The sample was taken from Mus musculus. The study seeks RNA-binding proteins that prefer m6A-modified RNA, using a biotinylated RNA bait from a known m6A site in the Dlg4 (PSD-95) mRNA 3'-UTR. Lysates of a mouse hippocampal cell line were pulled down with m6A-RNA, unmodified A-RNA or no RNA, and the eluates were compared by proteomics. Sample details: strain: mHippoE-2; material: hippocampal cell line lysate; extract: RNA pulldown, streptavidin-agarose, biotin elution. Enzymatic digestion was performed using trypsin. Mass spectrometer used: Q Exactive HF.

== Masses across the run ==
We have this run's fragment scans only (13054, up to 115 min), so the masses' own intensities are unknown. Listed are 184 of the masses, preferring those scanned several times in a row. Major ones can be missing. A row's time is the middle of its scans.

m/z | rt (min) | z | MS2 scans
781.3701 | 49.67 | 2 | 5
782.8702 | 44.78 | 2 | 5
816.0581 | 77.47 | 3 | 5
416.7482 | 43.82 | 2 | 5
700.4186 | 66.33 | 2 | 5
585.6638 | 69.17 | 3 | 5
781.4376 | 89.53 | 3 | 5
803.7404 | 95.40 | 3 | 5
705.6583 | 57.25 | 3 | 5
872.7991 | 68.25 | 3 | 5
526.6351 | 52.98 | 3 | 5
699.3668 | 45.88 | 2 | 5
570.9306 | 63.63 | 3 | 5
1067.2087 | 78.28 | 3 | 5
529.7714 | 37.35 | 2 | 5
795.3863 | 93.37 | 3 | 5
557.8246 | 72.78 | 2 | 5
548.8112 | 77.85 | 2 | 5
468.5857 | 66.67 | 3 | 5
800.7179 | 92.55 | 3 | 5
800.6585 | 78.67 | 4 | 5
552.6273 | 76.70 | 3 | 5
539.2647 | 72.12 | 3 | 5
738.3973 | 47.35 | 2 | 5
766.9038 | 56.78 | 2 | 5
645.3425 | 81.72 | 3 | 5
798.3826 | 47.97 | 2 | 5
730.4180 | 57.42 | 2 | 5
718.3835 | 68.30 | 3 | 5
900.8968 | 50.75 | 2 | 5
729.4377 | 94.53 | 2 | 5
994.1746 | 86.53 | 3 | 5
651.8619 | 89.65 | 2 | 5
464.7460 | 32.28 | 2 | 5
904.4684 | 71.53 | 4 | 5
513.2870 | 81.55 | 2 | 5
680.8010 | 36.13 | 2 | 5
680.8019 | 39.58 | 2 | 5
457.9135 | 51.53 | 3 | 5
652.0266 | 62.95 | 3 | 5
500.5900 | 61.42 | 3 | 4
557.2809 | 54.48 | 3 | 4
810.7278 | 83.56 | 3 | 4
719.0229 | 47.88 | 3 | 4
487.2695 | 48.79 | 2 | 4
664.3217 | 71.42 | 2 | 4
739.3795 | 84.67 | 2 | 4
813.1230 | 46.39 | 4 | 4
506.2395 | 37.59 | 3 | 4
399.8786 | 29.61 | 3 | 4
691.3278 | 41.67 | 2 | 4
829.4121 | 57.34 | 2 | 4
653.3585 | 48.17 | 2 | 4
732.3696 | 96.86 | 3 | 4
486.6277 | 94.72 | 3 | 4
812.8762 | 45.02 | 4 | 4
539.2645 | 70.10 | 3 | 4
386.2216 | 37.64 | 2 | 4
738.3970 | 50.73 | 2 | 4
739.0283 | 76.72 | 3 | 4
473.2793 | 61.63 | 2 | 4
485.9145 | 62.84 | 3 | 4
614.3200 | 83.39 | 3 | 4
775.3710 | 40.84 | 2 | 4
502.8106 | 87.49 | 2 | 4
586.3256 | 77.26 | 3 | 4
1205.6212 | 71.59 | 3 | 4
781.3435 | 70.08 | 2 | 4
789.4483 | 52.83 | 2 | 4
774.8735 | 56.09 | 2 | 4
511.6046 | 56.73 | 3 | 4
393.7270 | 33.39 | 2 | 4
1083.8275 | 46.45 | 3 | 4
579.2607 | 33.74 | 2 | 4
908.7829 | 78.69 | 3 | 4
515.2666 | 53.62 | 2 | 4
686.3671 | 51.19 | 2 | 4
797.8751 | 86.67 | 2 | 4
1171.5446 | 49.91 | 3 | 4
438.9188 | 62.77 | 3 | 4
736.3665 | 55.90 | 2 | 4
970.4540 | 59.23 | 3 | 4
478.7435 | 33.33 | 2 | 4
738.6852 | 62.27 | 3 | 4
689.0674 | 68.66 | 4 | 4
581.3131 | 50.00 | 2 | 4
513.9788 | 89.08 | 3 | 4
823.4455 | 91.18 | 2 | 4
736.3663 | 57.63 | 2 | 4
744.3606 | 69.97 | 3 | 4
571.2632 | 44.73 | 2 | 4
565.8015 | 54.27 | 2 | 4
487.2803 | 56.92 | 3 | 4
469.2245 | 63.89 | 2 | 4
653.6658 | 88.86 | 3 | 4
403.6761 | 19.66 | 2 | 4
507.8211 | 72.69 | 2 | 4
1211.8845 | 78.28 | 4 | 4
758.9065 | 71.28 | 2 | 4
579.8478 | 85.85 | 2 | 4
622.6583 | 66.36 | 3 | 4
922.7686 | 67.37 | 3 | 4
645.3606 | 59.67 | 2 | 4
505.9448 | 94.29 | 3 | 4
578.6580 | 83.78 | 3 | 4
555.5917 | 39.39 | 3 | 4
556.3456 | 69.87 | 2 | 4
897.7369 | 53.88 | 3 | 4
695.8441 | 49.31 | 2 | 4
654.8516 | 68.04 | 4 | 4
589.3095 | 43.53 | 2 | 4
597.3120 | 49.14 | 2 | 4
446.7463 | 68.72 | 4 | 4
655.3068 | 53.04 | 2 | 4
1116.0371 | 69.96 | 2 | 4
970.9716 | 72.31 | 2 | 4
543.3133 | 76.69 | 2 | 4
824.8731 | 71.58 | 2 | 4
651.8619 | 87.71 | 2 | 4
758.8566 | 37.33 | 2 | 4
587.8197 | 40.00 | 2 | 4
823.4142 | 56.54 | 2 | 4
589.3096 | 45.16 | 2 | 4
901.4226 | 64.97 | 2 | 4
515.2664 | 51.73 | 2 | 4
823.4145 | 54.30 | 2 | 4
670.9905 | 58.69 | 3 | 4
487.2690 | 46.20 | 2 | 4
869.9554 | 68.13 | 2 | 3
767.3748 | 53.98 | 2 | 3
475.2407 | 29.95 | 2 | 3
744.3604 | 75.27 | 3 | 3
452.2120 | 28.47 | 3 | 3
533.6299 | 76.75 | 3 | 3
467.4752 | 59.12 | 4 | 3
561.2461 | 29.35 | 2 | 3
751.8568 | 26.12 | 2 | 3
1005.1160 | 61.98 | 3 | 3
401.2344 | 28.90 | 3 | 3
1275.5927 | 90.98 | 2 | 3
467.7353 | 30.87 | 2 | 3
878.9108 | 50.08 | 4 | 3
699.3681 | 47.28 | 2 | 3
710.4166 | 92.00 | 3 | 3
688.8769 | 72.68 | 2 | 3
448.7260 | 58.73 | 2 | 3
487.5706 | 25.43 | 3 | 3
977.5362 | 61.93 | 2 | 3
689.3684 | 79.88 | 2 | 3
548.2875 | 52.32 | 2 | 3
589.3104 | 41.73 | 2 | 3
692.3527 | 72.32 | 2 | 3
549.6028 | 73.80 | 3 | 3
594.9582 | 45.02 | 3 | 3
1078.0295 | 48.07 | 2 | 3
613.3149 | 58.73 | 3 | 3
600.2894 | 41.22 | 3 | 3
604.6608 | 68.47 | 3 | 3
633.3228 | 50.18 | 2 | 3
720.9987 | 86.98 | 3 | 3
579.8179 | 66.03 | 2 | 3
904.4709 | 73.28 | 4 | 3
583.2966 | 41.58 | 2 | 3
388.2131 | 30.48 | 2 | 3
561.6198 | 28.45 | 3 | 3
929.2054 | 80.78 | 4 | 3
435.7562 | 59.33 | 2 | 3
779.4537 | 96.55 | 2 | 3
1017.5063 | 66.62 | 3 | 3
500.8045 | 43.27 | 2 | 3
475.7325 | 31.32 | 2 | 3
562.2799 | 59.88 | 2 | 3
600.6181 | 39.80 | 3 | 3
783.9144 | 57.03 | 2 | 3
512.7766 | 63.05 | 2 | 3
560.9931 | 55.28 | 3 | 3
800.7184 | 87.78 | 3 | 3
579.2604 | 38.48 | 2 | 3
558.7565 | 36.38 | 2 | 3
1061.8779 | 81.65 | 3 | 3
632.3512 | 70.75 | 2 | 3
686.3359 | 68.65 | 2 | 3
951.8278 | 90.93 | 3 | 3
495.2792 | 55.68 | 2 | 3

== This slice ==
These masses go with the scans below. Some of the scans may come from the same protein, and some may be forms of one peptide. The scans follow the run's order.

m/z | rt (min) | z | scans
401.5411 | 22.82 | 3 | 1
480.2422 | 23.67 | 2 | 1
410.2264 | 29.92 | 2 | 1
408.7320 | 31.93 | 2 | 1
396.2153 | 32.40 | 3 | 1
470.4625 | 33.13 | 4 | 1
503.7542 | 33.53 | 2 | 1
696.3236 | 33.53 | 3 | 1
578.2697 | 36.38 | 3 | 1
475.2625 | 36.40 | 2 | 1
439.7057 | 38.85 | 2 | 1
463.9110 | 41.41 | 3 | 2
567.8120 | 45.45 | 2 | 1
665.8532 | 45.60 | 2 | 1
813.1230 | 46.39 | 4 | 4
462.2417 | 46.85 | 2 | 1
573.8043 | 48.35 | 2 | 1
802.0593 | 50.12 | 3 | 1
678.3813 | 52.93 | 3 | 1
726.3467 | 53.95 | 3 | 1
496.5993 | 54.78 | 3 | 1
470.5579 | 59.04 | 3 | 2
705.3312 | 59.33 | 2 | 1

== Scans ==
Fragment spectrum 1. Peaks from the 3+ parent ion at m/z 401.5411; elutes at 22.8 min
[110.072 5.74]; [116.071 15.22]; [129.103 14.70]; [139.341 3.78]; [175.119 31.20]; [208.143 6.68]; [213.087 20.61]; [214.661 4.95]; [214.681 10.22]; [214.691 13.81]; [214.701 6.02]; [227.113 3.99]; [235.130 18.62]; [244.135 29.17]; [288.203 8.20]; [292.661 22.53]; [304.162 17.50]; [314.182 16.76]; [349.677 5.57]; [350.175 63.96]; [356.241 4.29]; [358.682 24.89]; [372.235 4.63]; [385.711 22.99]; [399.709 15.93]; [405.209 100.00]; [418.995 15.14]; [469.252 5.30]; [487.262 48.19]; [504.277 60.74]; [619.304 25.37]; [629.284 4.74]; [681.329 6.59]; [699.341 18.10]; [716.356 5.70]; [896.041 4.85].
What each peak is: 175.119 [y1]; 304.162 [y2]; 405.209 [y3]; 504.277 [y4]; 619.304 [y5]; 716.356 [y6]; 358.682 [y6++]; 372.235 [b3]; 487.262 [b4]; 244.135 [b4++]; 292.661 [b5++]; 699.341 [b6]; 350.175 [b6++]; 399.709 [b7++]; 349.677 [y6-H2O++]; 227.113 [b2-NH3]; 469.252 [b4-H2O]; 235.130 [b4-H2O++]; 681.329 [b6-H2O]; 213.087 [DP internal]
Likeliest peptide: SRKDPDVTER, 99%

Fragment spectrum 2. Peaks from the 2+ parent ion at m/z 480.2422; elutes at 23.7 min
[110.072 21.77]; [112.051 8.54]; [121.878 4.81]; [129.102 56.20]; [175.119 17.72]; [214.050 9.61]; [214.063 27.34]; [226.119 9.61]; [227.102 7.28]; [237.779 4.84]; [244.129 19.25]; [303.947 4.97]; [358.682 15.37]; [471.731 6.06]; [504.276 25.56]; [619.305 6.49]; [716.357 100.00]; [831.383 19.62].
Compared with scan 1, the neutral mass is about 243.13 Da lighter. Recurring here: scan 1's y1, y4, y5, y6 and y6++. Shifted by that mass: that scan's b4 to 244.129 (b2 here).
What each peak is: 175.119 [y1]; 504.276 [y4]; 619.305 [y5]; 716.357 [y6]; 358.682 [y6++]; 831.383 [y7]; 244.129 [b2]; 226.119 [b2-H2O]; 227.102 [b2-NH3]; 471.731 [prec-NH3++]
Likeliest peptide: KDPDVTER, 99%

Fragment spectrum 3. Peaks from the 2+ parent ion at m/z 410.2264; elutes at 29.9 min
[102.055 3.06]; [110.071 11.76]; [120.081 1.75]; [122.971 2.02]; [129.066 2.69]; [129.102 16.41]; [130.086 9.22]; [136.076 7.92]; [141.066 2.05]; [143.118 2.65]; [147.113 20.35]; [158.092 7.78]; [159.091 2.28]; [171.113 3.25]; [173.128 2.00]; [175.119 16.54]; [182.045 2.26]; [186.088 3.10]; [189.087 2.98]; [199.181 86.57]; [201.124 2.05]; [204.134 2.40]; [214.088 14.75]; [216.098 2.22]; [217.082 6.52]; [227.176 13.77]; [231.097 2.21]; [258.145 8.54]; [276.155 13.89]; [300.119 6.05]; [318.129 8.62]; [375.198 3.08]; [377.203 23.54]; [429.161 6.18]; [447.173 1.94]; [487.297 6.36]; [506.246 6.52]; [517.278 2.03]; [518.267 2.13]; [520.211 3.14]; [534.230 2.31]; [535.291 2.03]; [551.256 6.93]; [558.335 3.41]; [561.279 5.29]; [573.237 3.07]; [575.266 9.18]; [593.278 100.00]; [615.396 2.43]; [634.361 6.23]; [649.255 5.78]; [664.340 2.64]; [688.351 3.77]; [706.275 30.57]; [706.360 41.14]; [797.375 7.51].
What each peak is: 147.113 [y1]; 276.155 [y2]; 377.203 [y3]; 506.246 [y4]; 593.278 [y5]; 706.360 [y6]; 227.176 [b2]; 129.102 [y1-H2O]; 130.086 [y1-NH3]; 258.145 [y2-H2O]; 575.266 [y5-H2O]; 688.351 [y6-H2O]; 199.181 [a2]; 173.128 [LS-CO internal]; 189.087 [SE-CO internal]; 201.124 [LS internal]; 217.082 [SE internal]; 231.097 [ET internal]; 300.119 [SET-H2O internal]; 318.129 [SET internal]; 447.173 [SETE internal]; 102.055 [imm E]
Likeliest peptide: LLSETEK, 99%

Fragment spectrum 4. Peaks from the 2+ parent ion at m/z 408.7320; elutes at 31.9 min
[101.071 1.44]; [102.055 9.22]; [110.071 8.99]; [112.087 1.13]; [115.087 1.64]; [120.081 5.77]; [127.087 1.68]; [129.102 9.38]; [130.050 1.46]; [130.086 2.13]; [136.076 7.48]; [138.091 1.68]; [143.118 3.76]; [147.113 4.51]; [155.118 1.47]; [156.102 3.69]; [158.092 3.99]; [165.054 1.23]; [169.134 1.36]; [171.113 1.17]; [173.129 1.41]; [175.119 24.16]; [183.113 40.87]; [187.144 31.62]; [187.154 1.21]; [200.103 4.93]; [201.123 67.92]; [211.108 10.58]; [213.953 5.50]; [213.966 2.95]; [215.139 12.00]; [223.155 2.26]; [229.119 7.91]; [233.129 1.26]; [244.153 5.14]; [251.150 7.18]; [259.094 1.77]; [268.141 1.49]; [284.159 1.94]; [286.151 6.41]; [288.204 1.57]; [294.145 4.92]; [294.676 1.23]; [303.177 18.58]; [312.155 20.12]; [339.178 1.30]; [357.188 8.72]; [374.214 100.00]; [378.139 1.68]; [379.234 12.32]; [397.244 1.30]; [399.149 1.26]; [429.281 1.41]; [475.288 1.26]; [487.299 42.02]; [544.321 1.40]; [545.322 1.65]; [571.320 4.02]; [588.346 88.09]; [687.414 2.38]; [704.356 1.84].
What each peak is: 175.119 [y1]; 303.177 [y2]; 374.214 [y3]; 487.299 [y4]; 244.153 [y4++]; 588.346 [y5]; 294.676 [y5++]; 687.414 [y6]; 229.119 [b2]; 158.092 [y1-NH3]; 286.151 [y2-NH3]; 357.188 [y3-NH3]; 571.320 [y5-NH3]; 211.108 [b2-H2O]; 312.155 [b3-H2O]; 102.055 [a1]; 201.123 [a2]; 187.144 [TL-CO internal]; 200.103 [AQ internal]; 215.139 [TL internal]; 101.071 [imm Q]; 112.087 [imm R-NH3]
Likeliest peptide: EVTLAQR, 99%

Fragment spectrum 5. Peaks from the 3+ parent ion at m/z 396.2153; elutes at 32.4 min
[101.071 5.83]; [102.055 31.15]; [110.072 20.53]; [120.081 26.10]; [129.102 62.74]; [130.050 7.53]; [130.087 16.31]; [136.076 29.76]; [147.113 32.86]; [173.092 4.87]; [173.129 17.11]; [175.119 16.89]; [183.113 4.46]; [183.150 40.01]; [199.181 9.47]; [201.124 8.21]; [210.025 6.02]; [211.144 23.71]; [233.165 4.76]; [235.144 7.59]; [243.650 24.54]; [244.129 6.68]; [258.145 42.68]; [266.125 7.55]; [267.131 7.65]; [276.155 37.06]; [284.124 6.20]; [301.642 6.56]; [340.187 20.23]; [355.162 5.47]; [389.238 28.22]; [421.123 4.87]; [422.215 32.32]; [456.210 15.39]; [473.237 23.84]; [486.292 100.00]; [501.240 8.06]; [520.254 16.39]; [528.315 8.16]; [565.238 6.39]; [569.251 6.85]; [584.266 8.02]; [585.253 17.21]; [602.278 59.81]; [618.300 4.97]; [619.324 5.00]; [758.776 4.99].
What each peak is: 147.113 [y1]; 276.155 [y2]; 486.292 [y4]; 243.650 [y4++]; 258.145 [b2]; 129.102 [y1-H2O]; 130.087 [y1-NH3]; 340.187 [b3-NH3]; 101.071 [imm Q]; 102.055 [imm E]
Likeliest peptide: KEVESQLPEK, 75%; alternatively KEVESQPLEK, 10%
These differ by one swap of neighbours.

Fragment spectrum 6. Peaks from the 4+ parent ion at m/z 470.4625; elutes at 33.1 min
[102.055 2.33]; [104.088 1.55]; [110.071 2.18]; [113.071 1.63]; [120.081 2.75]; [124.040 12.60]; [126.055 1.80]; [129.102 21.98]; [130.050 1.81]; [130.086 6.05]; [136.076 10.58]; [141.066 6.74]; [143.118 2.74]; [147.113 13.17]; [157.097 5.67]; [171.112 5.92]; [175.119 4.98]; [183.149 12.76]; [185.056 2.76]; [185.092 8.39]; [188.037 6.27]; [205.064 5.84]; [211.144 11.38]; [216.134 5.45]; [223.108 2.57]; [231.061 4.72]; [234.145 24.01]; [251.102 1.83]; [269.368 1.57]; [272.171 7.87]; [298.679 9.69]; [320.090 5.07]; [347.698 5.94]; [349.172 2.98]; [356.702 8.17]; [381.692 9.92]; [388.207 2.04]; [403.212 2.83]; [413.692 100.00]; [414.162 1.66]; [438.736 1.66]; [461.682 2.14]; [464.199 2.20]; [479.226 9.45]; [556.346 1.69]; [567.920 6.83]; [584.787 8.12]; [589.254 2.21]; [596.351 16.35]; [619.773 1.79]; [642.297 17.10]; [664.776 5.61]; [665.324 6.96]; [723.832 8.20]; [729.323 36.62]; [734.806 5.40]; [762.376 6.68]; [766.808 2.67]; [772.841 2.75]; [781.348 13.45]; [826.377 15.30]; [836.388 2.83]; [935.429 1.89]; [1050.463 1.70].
What each peak is: 147.113 [y1]; 234.145 [y2]; 349.172 [y3]; 464.199 [y4]; 584.787 [y11++]; 642.297 [y12++]; 723.832 [y13++]; 781.348 [y14++]; 589.254 [y16+++]; 171.112 [b2]; 129.102 [y1-H2O]; 130.086 [y1-NH3]; 216.134 [y2-H2O]; 772.841 [y14-NH3++]; 143.118 [a2]; 320.090 [GM[Oxidation]D internal]; 110.071 [imm H]; 136.076 [imm Y]
Likeliest peptide: LGM[Oxidation]DYDGRPHSGLDDSK, 99%

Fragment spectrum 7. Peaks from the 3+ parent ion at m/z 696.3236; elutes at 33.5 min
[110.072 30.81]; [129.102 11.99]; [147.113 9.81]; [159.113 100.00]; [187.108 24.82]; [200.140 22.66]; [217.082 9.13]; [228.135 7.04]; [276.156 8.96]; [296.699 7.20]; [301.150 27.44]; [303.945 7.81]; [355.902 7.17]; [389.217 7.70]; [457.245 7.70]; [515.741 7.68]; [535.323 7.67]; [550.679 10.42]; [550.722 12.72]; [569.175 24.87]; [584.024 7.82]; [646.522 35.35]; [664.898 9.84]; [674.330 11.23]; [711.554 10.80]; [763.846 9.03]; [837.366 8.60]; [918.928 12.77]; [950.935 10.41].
What each peak is: 147.113 [y1]; 535.323 [y4]; 763.846 [y13++]; 837.366 [y14++]; 950.935 [y16++]; 187.108 [b2]; 301.150 [b3]; 129.102 [y1-H2O]; 918.928 [y16-CH4SO++]; 159.113 [a2]; 200.140 [NL-CO internal]; 228.135 [NL internal]; 389.217 [PYK internal]
Likeliest peptide: SVNLM[Oxidation]EQNSNNSAM[Oxidation]PYKK, 90%

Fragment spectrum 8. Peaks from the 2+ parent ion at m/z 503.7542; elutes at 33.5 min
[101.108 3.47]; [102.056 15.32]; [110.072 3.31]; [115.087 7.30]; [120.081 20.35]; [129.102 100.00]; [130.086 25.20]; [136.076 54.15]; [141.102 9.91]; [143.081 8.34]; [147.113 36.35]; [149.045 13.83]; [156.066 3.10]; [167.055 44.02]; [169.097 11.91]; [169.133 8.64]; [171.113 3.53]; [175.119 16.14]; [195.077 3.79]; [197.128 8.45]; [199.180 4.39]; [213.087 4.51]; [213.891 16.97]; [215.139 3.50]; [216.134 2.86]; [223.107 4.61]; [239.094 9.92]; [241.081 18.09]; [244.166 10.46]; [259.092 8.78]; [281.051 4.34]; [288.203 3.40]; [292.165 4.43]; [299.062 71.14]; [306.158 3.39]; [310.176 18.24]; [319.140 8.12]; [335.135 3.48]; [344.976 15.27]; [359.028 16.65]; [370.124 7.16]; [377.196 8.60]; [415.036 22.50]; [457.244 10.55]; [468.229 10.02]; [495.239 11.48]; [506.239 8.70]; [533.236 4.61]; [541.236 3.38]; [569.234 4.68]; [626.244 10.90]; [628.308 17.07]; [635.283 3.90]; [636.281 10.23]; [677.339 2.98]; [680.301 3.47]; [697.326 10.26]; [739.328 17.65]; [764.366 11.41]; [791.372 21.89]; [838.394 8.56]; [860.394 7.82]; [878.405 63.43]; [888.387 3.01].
What each peak is: 147.113 [y1]; 310.176 [y2]; 457.244 [y3]; 628.308 [y5]; 791.372 [y6]; 878.405 [y7]; 216.134 [b2]; 697.326 [b6]; 860.394 [b7]; 129.102 [y1-H2O]; 130.086 [y1-NH3]; 292.165 [y2-H2O]; 533.236 [b5-NH3]; 680.301 [b6-NH3]; 101.108 [a1]; 495.239 [prec-NH3++]; 319.140 [GNF internal]; 335.135 [YGN internal]; 120.081 [imm F]; 136.076 [imm Y]
Likeliest peptide: KSYGNFYK, 99%

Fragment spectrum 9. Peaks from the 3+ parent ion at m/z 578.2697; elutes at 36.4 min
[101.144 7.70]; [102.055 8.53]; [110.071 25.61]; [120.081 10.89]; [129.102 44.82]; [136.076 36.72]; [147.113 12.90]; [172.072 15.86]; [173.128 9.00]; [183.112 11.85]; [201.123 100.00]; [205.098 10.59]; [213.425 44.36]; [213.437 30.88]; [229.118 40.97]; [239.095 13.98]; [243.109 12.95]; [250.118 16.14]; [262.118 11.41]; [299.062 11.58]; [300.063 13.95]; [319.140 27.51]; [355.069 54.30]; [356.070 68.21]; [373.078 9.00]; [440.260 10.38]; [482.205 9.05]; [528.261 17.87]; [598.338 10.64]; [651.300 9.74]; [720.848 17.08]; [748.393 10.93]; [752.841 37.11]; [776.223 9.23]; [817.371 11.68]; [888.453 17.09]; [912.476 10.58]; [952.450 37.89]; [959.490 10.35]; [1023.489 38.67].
What each peak is: 147.113 [y1]; 748.393 [y7]; 952.450 [y9]; 1023.489 [y10]; 752.841 [y14++]; 817.371 [y15++]; 229.118 [b2]; 129.102 [y1-H2O]; 888.453 [y9-CH4SO]; 959.490 [y10-CH4SO]; 720.848 [y14-CH4SO++]; 201.123 [a2]; 319.140 [GFN internal]; 482.205 [GFNY internal]; 102.055 [imm E]; 120.081 [imm F]; 136.076 [imm Y]
Likeliest peptide: VEGFNYAGM[Oxidation]GNSTNKK, 90%

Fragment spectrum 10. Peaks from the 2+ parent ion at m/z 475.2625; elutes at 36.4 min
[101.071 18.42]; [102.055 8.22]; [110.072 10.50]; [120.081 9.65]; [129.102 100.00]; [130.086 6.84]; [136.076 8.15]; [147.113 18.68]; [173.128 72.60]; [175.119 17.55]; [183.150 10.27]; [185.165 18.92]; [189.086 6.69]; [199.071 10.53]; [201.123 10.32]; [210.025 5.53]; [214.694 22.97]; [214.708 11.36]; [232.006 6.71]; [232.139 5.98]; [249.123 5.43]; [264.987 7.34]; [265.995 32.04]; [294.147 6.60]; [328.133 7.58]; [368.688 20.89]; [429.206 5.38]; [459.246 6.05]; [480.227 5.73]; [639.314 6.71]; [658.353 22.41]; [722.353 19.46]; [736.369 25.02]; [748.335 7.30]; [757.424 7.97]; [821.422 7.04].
What each peak is: 147.113 [y1]; 294.147 [y2]; 480.227 [y3]; 722.353 [y5]; 821.422 [y6]; 129.102 [y1-H2O]; 130.086 [y1-NH3]; 658.353 [y5-CH4SO]; 757.424 [y6-CH4SO]; 102.055 [imm E]
Likeliest peptide: KVIEWM[Oxidation]K, 90%

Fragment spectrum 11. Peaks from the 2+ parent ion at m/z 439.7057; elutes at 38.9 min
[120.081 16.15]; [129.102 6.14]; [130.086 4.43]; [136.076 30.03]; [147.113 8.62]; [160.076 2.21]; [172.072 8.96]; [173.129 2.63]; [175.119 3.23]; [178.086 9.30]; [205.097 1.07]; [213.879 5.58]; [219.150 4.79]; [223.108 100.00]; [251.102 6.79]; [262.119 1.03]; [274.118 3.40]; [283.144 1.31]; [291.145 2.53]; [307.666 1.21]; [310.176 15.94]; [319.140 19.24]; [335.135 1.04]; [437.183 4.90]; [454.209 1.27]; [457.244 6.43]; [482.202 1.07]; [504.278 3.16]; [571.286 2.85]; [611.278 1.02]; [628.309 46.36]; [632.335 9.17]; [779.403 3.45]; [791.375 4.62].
Compared with scan 8, this peptide measures about 128.10 Da lighter. Recurring here: scan 8's y1, y2, y3, y5 and y6.
What each peak is: 147.113 [y1]; 310.176 [y2]; 457.244 [y3]; 571.286 [y4]; 628.309 [y5]; 791.375 [y6]; 251.102 [b2]; 129.102 [y1-H2O]; 130.086 [y1-NH3]; 611.278 [y5-NH3]; 223.108 [a2]; 172.072 [GN internal]; 262.119 [NF internal]; 319.140 [GNF internal]; 335.135 [YGN internal]; 482.202 [YGNF internal]; 120.081 [imm F]; 136.076 [imm Y]
Likeliest peptide: SYGNFYK, 99%

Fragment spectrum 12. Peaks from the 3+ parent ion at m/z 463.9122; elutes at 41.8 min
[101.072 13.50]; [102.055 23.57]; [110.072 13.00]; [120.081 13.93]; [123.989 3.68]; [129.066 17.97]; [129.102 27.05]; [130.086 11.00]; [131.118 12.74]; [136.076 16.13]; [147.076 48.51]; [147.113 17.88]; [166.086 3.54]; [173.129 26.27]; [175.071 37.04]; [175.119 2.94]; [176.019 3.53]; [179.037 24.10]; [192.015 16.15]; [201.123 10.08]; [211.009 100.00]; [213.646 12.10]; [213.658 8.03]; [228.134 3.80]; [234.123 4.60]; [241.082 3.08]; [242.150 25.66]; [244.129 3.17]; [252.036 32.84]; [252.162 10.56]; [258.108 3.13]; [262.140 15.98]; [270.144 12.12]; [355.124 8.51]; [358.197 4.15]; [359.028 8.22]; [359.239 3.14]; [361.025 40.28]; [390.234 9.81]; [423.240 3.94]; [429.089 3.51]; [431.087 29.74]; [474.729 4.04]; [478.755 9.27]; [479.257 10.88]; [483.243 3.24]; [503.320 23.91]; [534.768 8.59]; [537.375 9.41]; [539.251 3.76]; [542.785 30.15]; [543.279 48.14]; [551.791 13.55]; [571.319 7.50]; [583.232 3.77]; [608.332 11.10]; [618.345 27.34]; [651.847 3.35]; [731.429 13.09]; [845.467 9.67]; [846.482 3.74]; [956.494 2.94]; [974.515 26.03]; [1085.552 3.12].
What each peak is: 147.113 [y1]; 262.140 [y2]; 390.234 [y3]; 503.320 [y4]; 252.162 [y4++]; 618.345 [y5]; 731.429 [y6]; 845.467 [y7]; 423.240 [y7++]; 974.515 [y8]; 551.791 [y9++]; 608.332 [y10++]; 651.847 [y11++]; 175.071 [b2]; 129.102 [y1-H2O]; 130.086 [y1-NH3]; 244.129 [y2-H2O]; 478.755 [y8-H2O++]; 1085.552 [y9-NH3]; 542.785 [y9-H2O++]; 543.279 [y9-NH3++]; 270.144 [b3-H2O]; 147.076 [a2]; 173.129 [SL-CO internal]; 201.123 [SL internal]; 228.134 [NL internal]; 242.150 [LQ internal]; 258.108 [QE internal]; 101.072 [imm Q]; 102.055 [imm E]; 479.257 [y8-H2O++ M+1]
Likeliest peptide: SSLQENLDLKDK, 99%

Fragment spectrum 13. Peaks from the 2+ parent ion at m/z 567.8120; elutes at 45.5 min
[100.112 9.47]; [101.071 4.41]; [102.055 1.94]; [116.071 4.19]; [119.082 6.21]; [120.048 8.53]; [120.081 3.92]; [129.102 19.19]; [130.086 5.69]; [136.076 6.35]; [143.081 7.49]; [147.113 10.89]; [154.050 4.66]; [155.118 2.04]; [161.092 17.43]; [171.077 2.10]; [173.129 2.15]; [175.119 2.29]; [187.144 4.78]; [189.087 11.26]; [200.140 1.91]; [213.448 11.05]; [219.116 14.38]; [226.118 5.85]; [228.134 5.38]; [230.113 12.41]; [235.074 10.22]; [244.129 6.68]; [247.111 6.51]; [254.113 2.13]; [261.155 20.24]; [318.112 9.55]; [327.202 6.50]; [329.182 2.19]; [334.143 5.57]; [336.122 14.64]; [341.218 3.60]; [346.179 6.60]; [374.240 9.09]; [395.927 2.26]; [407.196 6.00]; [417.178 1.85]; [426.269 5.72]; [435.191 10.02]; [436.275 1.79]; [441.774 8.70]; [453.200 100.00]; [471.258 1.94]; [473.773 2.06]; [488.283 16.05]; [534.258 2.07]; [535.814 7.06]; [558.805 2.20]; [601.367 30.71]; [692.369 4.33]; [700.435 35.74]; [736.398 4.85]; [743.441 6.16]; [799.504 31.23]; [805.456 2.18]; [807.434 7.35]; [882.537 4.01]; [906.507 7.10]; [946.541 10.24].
What each peak is: 147.113 [y1]; 261.155 [y2]; 374.240 [y3]; 488.283 [y4]; 601.367 [y5]; 700.435 [y6]; 799.504 [y7]; 946.541 [y8]; 473.773 [y8++]; 189.087 [b2]; 336.122 [b3]; 435.191 [b4]; 534.258 [b5]; 129.102 [y1-H2O]; 130.086 [y1-NH3]; 244.129 [y2-NH3]; 471.258 [y4-NH3]; 882.537 [y8-CH4SO]; 441.774 [y8-CH4SO++]; 171.077 [b2-H2O]; 318.112 [b3-H2O]; 417.178 [b4-H2O]; 161.092 [a2]; 407.196 [a4]; 535.814 [prec-CH4SO++]; 558.805 [prec-H2O++]; 200.140 [LN-CO internal]; 219.116 [M[Oxidation]V-CO internal]; 228.134 [LN internal]; 235.074 [SM[Oxidation] internal]; 247.111 [M[Oxidation]V internal]; 327.202 [VLN internal]; 334.143 [SM[Oxidation]V internal]; 341.218 [LNI internal]; 346.179 [M[Oxidation]VV internal]; 426.269 [VVLN internal]
Likeliest peptide: TSM[Oxidation]VVLNINK, 99%

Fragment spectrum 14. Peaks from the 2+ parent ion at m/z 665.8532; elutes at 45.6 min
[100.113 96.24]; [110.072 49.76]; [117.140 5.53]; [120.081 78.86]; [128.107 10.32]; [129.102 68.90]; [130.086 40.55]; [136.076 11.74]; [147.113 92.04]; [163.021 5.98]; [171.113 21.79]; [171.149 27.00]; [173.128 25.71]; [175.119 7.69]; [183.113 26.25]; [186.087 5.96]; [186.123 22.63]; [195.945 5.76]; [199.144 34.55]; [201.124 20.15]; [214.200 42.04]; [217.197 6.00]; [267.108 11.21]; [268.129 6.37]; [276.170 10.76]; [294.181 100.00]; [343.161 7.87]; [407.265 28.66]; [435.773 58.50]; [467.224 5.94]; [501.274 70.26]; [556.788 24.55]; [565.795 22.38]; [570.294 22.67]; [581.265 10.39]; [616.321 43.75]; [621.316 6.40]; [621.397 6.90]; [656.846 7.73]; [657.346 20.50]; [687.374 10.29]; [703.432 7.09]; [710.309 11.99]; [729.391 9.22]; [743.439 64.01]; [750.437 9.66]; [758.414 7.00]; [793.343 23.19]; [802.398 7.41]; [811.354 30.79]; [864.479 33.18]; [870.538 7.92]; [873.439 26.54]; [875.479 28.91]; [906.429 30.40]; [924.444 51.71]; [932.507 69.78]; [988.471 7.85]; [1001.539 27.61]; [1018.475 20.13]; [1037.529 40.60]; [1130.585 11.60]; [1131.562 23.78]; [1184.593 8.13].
What each peak is: 147.113 [y1]; 294.181 [y2]; 407.265 [y3]; 621.397 [y5]; 750.437 [y6]; 864.479 [y7]; 1001.539 [y8]; 501.274 [y8++]; 1130.585 [y9]; 565.795 [y9++]; 616.321 [y10++]; 201.124 [b2]; 467.224 [b4]; 581.265 [b5]; 710.309 [b6]; 811.354 [b7]; 924.444 [b8]; 1037.529 [b9]; 1184.593 [b10]; 129.102 [y1-H2O]; 130.086 [y1-NH3]; 276.170 [y2-H2O]; 556.788 [y9-H2O++]; 183.113 [b2-H2O]; 793.343 [b7-H2O]; 906.429 [b8-H2O]; 173.128 [a2]; 656.846 [prec-H2O++]; 657.346 [prec-NH3++]; 267.108 [EH internal]; 110.072 [imm H]; 120.081 [imm F]
Likeliest peptide: VTEHNETILFK, 99%

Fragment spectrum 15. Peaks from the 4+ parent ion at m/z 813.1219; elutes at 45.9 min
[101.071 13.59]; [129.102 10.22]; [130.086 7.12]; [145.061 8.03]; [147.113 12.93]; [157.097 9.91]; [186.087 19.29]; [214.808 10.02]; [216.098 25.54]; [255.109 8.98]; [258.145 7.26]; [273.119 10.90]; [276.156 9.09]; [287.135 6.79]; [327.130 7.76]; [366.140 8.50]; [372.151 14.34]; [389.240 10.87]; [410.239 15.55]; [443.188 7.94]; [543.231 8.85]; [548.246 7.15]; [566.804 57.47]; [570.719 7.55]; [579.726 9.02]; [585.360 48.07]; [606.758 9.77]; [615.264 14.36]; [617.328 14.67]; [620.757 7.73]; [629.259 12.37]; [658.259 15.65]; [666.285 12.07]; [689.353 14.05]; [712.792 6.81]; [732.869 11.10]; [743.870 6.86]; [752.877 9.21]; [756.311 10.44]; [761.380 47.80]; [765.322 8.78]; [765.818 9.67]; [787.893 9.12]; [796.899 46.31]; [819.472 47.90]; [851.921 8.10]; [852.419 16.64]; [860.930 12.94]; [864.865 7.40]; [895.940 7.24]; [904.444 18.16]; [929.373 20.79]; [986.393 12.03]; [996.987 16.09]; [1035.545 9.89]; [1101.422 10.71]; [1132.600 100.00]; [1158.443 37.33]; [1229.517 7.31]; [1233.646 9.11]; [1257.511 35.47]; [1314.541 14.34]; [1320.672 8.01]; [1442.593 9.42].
What each peak is: no assignments
Likeliest peptide: none found

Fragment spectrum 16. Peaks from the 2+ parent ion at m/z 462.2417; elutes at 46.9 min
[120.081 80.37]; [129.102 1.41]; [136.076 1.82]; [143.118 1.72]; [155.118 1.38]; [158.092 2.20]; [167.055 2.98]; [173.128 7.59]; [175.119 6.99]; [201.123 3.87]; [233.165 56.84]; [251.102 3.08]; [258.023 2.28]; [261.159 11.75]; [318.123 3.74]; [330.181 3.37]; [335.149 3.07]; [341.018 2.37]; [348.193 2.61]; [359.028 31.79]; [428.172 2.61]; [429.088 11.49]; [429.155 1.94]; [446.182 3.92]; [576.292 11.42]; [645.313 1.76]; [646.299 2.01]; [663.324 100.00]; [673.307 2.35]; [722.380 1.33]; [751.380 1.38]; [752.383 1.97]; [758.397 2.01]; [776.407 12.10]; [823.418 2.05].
What each peak is: 175.119 [y1]; 335.149 [y2]; 576.292 [y4]; 663.324 [y5]; 776.407 [y6]; 261.159 [b2]; 348.193 [b3]; 158.092 [y1-NH3]; 318.123 [y2-NH3]; 446.182 [y3-NH3]; 645.313 [y5-H2O]; 646.299 [y5-NH3]; 758.397 [y6-H2O]; 330.181 [b3-H2O]; 233.165 [a2]; 173.128 [LS-CO internal]; 201.123 [LS internal]; 120.081 [imm F]
Likeliest peptide: FLSIQC[Carbamidomethyl]R, 99%

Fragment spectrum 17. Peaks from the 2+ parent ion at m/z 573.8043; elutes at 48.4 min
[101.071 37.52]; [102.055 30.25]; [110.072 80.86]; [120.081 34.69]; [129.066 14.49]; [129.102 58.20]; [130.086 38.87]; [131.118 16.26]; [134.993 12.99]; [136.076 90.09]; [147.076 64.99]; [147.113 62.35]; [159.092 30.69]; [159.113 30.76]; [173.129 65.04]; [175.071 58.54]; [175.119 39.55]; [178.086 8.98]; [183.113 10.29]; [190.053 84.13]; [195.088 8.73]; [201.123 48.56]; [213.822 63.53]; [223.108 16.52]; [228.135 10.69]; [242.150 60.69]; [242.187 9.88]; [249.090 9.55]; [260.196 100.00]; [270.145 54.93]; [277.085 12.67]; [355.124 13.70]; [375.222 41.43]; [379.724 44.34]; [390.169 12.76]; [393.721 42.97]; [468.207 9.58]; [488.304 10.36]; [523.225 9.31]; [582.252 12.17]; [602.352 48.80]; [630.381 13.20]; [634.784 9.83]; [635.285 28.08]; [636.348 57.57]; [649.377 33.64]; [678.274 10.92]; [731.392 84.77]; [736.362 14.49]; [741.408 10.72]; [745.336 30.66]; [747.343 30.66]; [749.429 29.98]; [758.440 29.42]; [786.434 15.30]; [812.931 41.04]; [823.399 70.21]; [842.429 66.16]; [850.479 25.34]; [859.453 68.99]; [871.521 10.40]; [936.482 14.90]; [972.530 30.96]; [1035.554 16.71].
Compared with scan 12, this peptide measures about 243.12 Da lighter. The peaks in common include that scan's b2 and y1. Shifted by that mass: that scan's y4 to 260.196 (y2 here), y5 to 375.222 (y3 here), y6 to 488.304 (y4 here), y7 to 602.352 (y5 here), y8 to 731.392 (y6 here).
What each peak is: 147.113 [y1]; 260.196 [y2]; 375.222 [y3]; 488.304 [y4]; 602.352 [y5]; 731.392 [y6]; 859.453 [y7]; 972.530 [y8]; 175.071 [b2]; 129.102 [y1-H2O]; 130.086 [y1-NH3]; 242.187 [y2-H2O]; 842.429 [y7-NH3]; 270.145 [b3-H2O]; 147.076 [a2]; 101.071 [imm Q]; 102.055 [imm E]
Likeliest peptide: SSLQENLDLK, 99%

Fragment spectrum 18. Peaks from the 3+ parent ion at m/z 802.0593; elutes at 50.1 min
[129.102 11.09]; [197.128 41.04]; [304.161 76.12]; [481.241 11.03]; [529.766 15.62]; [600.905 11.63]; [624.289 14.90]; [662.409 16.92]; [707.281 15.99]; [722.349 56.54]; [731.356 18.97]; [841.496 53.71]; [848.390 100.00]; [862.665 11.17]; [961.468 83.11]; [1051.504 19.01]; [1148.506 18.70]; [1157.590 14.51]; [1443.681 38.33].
What each peak is: 304.161 [y2]; 1148.506 [y9]; 624.289 [y10++]; 1443.681 [y12]; 722.349 [y12++]; 848.390 [b8]; 961.468 [b9]; 481.241 [b9++]; 529.766 [b10++]; 1157.590 [b11]; 197.128 [PV internal]
Likeliest peptide: ARYPSGSEIPVVEDEEKVDER, 90%

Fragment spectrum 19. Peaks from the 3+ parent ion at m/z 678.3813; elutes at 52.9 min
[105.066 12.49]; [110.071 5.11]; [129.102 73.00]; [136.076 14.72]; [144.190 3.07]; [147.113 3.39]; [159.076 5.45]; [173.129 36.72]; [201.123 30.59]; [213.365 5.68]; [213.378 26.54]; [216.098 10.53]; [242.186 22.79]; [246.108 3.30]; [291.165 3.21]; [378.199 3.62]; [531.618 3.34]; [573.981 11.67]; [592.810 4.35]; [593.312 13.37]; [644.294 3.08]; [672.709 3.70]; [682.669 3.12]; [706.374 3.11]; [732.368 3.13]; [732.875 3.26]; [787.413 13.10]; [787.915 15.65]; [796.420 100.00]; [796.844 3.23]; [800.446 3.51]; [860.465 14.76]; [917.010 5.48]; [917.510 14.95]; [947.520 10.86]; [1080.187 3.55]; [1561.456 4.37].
What each peak is: 147.113 [y1]; 291.165 [y3]; 378.199 [y4]; 644.294 [y6]; 796.420 [y14++]; 860.465 [y15++]; 573.981 [y15+++]; 917.010 [y16++]; 201.123 [b2]; 129.102 [y1-H2O]; 787.413 [y14-H2O++]; 787.915 [y14-NH3++]; 173.129 [a2]; 672.709 [prec-NH3+++]; 242.186 [LK internal]; 110.071 [imm H]
Likeliest peptide: SILKPQAWRPLVEHSGSK, 90%

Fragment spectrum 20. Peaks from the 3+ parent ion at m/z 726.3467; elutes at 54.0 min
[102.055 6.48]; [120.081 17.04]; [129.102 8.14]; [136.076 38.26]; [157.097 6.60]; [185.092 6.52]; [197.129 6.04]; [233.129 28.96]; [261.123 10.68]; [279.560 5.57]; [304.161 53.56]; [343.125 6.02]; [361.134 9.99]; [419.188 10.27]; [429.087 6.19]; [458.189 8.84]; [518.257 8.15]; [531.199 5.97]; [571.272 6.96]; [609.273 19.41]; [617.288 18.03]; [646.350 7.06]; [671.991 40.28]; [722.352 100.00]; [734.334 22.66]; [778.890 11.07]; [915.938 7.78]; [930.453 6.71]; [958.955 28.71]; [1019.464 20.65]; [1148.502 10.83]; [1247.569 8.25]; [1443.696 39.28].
Relative to scan 18, this peptide measures about 227.14 Da lighter. Shared peaks include scan 18's y2, y9, y12 and y12++. Moved by the same mass: that scan's b9 to 734.334 (b7 here), b11 to 930.453 (b9 here).
What each peak is: 304.161 [y2]; 419.188 [y3]; 518.257 [y4]; 646.350 [y5]; 1019.464 [y8]; 1148.502 [y9]; 1247.569 [y10]; 1443.696 [y12]; 722.352 [y12++]; 778.890 [y13++]; 958.955 [y17++]; 671.991 [y18+++]; 261.123 [b2]; 734.334 [b7]; 930.453 [b9]; 233.129 [a2]; 157.097 [PS-CO internal]; 185.092 [PS internal]; 197.129 [PV internal]; 361.134 [SGSE internal]; 458.189 [PSGSE internal]; 571.272 [PSGSEI internal]; 102.055 [imm E]; 136.076 [imm Y]
Likeliest peptide: YPSGSEIPVVEDEEKVDER, 99%

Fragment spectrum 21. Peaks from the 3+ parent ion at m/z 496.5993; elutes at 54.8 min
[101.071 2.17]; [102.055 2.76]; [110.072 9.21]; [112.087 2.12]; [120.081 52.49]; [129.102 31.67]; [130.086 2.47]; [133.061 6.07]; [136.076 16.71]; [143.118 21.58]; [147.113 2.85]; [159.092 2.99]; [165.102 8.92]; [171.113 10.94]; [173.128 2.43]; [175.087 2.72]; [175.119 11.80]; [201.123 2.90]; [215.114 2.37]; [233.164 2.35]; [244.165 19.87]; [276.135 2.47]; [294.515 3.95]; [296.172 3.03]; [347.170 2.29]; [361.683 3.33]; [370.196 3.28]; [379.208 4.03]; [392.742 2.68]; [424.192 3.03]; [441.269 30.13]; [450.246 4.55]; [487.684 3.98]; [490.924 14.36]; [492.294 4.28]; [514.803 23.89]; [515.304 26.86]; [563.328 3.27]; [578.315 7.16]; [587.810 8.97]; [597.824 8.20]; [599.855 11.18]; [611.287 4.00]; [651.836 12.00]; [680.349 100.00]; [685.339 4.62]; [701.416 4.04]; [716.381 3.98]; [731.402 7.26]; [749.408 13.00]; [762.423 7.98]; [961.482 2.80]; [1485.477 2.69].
What each peak is: 175.119 [y1]; 379.208 [y3]; 492.294 [y4]; 563.328 [y5]; 749.408 [y6]; 961.482 [y8]; 587.810 [y10++]; 651.836 [y11++]; 680.349 [y12++]; 370.196 [b7++]; 215.114 [y2-NH3]; 296.172 [b3-H2O]; 361.683 [b7-NH3++]; 490.924 [prec-NH3+++]; 101.071 [imm Q]; 112.087 [imm R-NH3]; 120.081 [imm F]; 159.092 [imm W]
Likeliest peptide: KGQGRPDWAIFGR, 99%

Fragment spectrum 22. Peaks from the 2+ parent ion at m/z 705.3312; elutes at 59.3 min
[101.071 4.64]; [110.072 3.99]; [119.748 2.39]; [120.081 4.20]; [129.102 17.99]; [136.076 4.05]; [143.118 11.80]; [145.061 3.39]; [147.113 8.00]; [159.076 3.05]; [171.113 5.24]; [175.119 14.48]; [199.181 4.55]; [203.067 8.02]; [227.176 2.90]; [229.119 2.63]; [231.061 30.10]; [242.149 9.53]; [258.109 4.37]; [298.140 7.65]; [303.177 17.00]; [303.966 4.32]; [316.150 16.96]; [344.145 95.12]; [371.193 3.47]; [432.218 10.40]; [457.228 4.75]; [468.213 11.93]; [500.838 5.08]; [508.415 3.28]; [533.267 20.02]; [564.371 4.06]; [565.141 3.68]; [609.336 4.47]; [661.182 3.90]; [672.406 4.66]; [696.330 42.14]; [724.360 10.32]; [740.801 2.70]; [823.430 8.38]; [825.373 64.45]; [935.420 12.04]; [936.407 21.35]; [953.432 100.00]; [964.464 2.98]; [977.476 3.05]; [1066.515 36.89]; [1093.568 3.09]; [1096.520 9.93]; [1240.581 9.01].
What each peak is: 175.119 [y1]; 303.177 [y2]; 432.218 [y3]; 533.267 [y4]; 696.330 [y5]; 825.373 [y6]; 953.432 [y7]; 1066.515 [y8]; 231.061 [b2]; 344.145 [b3]; 457.228 [b4]; 935.420 [y7-H2O]; 936.407 [y7-NH3]; 468.213 [y7-H2O++]; 203.067 [a2]; 316.150 [a3]; 199.181 [LL-CO internal]; 227.176 [LL internal]; 229.119 [DL internal]; 242.149 [LQ internal]; 258.109 [QE internal]; 371.193 [LQE internal]; 101.071 [imm Q]; 136.076 [imm Y]
Likeliest peptide: DDLLQEYTEQR, 99%

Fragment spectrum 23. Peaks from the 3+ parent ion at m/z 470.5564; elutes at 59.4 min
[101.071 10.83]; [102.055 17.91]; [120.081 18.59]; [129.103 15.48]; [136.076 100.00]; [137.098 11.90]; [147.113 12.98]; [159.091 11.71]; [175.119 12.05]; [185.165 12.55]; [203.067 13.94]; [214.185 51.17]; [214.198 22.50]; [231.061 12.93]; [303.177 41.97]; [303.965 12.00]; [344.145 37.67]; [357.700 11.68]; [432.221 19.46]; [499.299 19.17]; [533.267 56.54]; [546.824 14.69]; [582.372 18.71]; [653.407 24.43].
Same neutral mass as scan 22, in a different charge state and at about the same time. The peaks in common include scan 22's b2, b3, y1, y2, y3 and y4.
What each peak is: 175.119 [y1]; 303.177 [y2]; 432.221 [y3]; 533.267 [y4]; 231.061 [b2]; 344.145 [b3]; 203.067 [a2]; 101.071 [imm Q]; 102.055 [imm E]; 136.076 [imm Y]
Likeliest peptide: DDLLQEYTEQR, 99%

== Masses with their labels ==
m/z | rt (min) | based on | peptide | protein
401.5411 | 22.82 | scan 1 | SRKDPDVTER | Svil
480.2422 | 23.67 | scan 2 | KDPDVTER | Svil
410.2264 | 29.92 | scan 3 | LLSETEK | Sox2 (or a close relative)
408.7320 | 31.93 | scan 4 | EVTLAQR | Svil
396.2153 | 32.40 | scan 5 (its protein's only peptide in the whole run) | KEVESQLPEK (uncertain) | Smarca2, if the peptide is right (rests on one peptide)
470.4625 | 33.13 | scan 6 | LGM[Oxidation]DYDGRPHSGLDDSK | Eri1
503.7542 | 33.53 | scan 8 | KSYGNFYK | Eri1
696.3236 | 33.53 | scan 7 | SVNLM[Oxidation]EQNSNNSAM[Oxidation]PYKK | Svil
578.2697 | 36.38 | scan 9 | VEGFNYAGM[Oxidation]GNSTNKK | Dhx9
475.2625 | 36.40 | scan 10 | KVIEWM[Oxidation]K | Eri1
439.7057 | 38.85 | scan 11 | SYGNFYK | Eri1
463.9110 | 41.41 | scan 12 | SSLQENLDLKDK | Svil
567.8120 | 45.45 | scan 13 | TSM[Oxidation]VVLNINK | Svil
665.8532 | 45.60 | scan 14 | VTEHNETILFK | Svil
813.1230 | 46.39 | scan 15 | unknown | -
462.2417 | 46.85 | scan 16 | FLSIQC[Carbamidomethyl]R | Eri1
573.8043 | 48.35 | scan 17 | SSLQENLDLK | Svil
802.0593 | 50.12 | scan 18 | ARYPSGSEIPVVEDEEKVDER | a variant or close relative of Svil
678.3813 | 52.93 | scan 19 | SILKPQAWRPLVEHSGSK | Svil
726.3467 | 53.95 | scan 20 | YPSGSEIPVVEDEEKVDER | Svil
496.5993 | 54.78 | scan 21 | KGQGRPDWAIFGR | Svil
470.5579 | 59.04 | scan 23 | DDLLQEYTEQR | Svil
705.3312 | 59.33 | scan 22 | DDLLQEYTEQR | Svil

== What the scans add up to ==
- Scans 1, 2, 4, 7, 12, 13, 14, 17, 18, 19, 20, 21, 22 and 23: 13 peptides of Supervillin (Svil, Q8K4L3) or of its close relatives.
- Scans 6, 8, 10, 11 and 16: 5 peptides of 3'-5' exoribonuclease 1 (Eri1, Q7TMF2). These scans cover residues 205-211, 234-240, 258-265 and 280-296 of its 345 residues.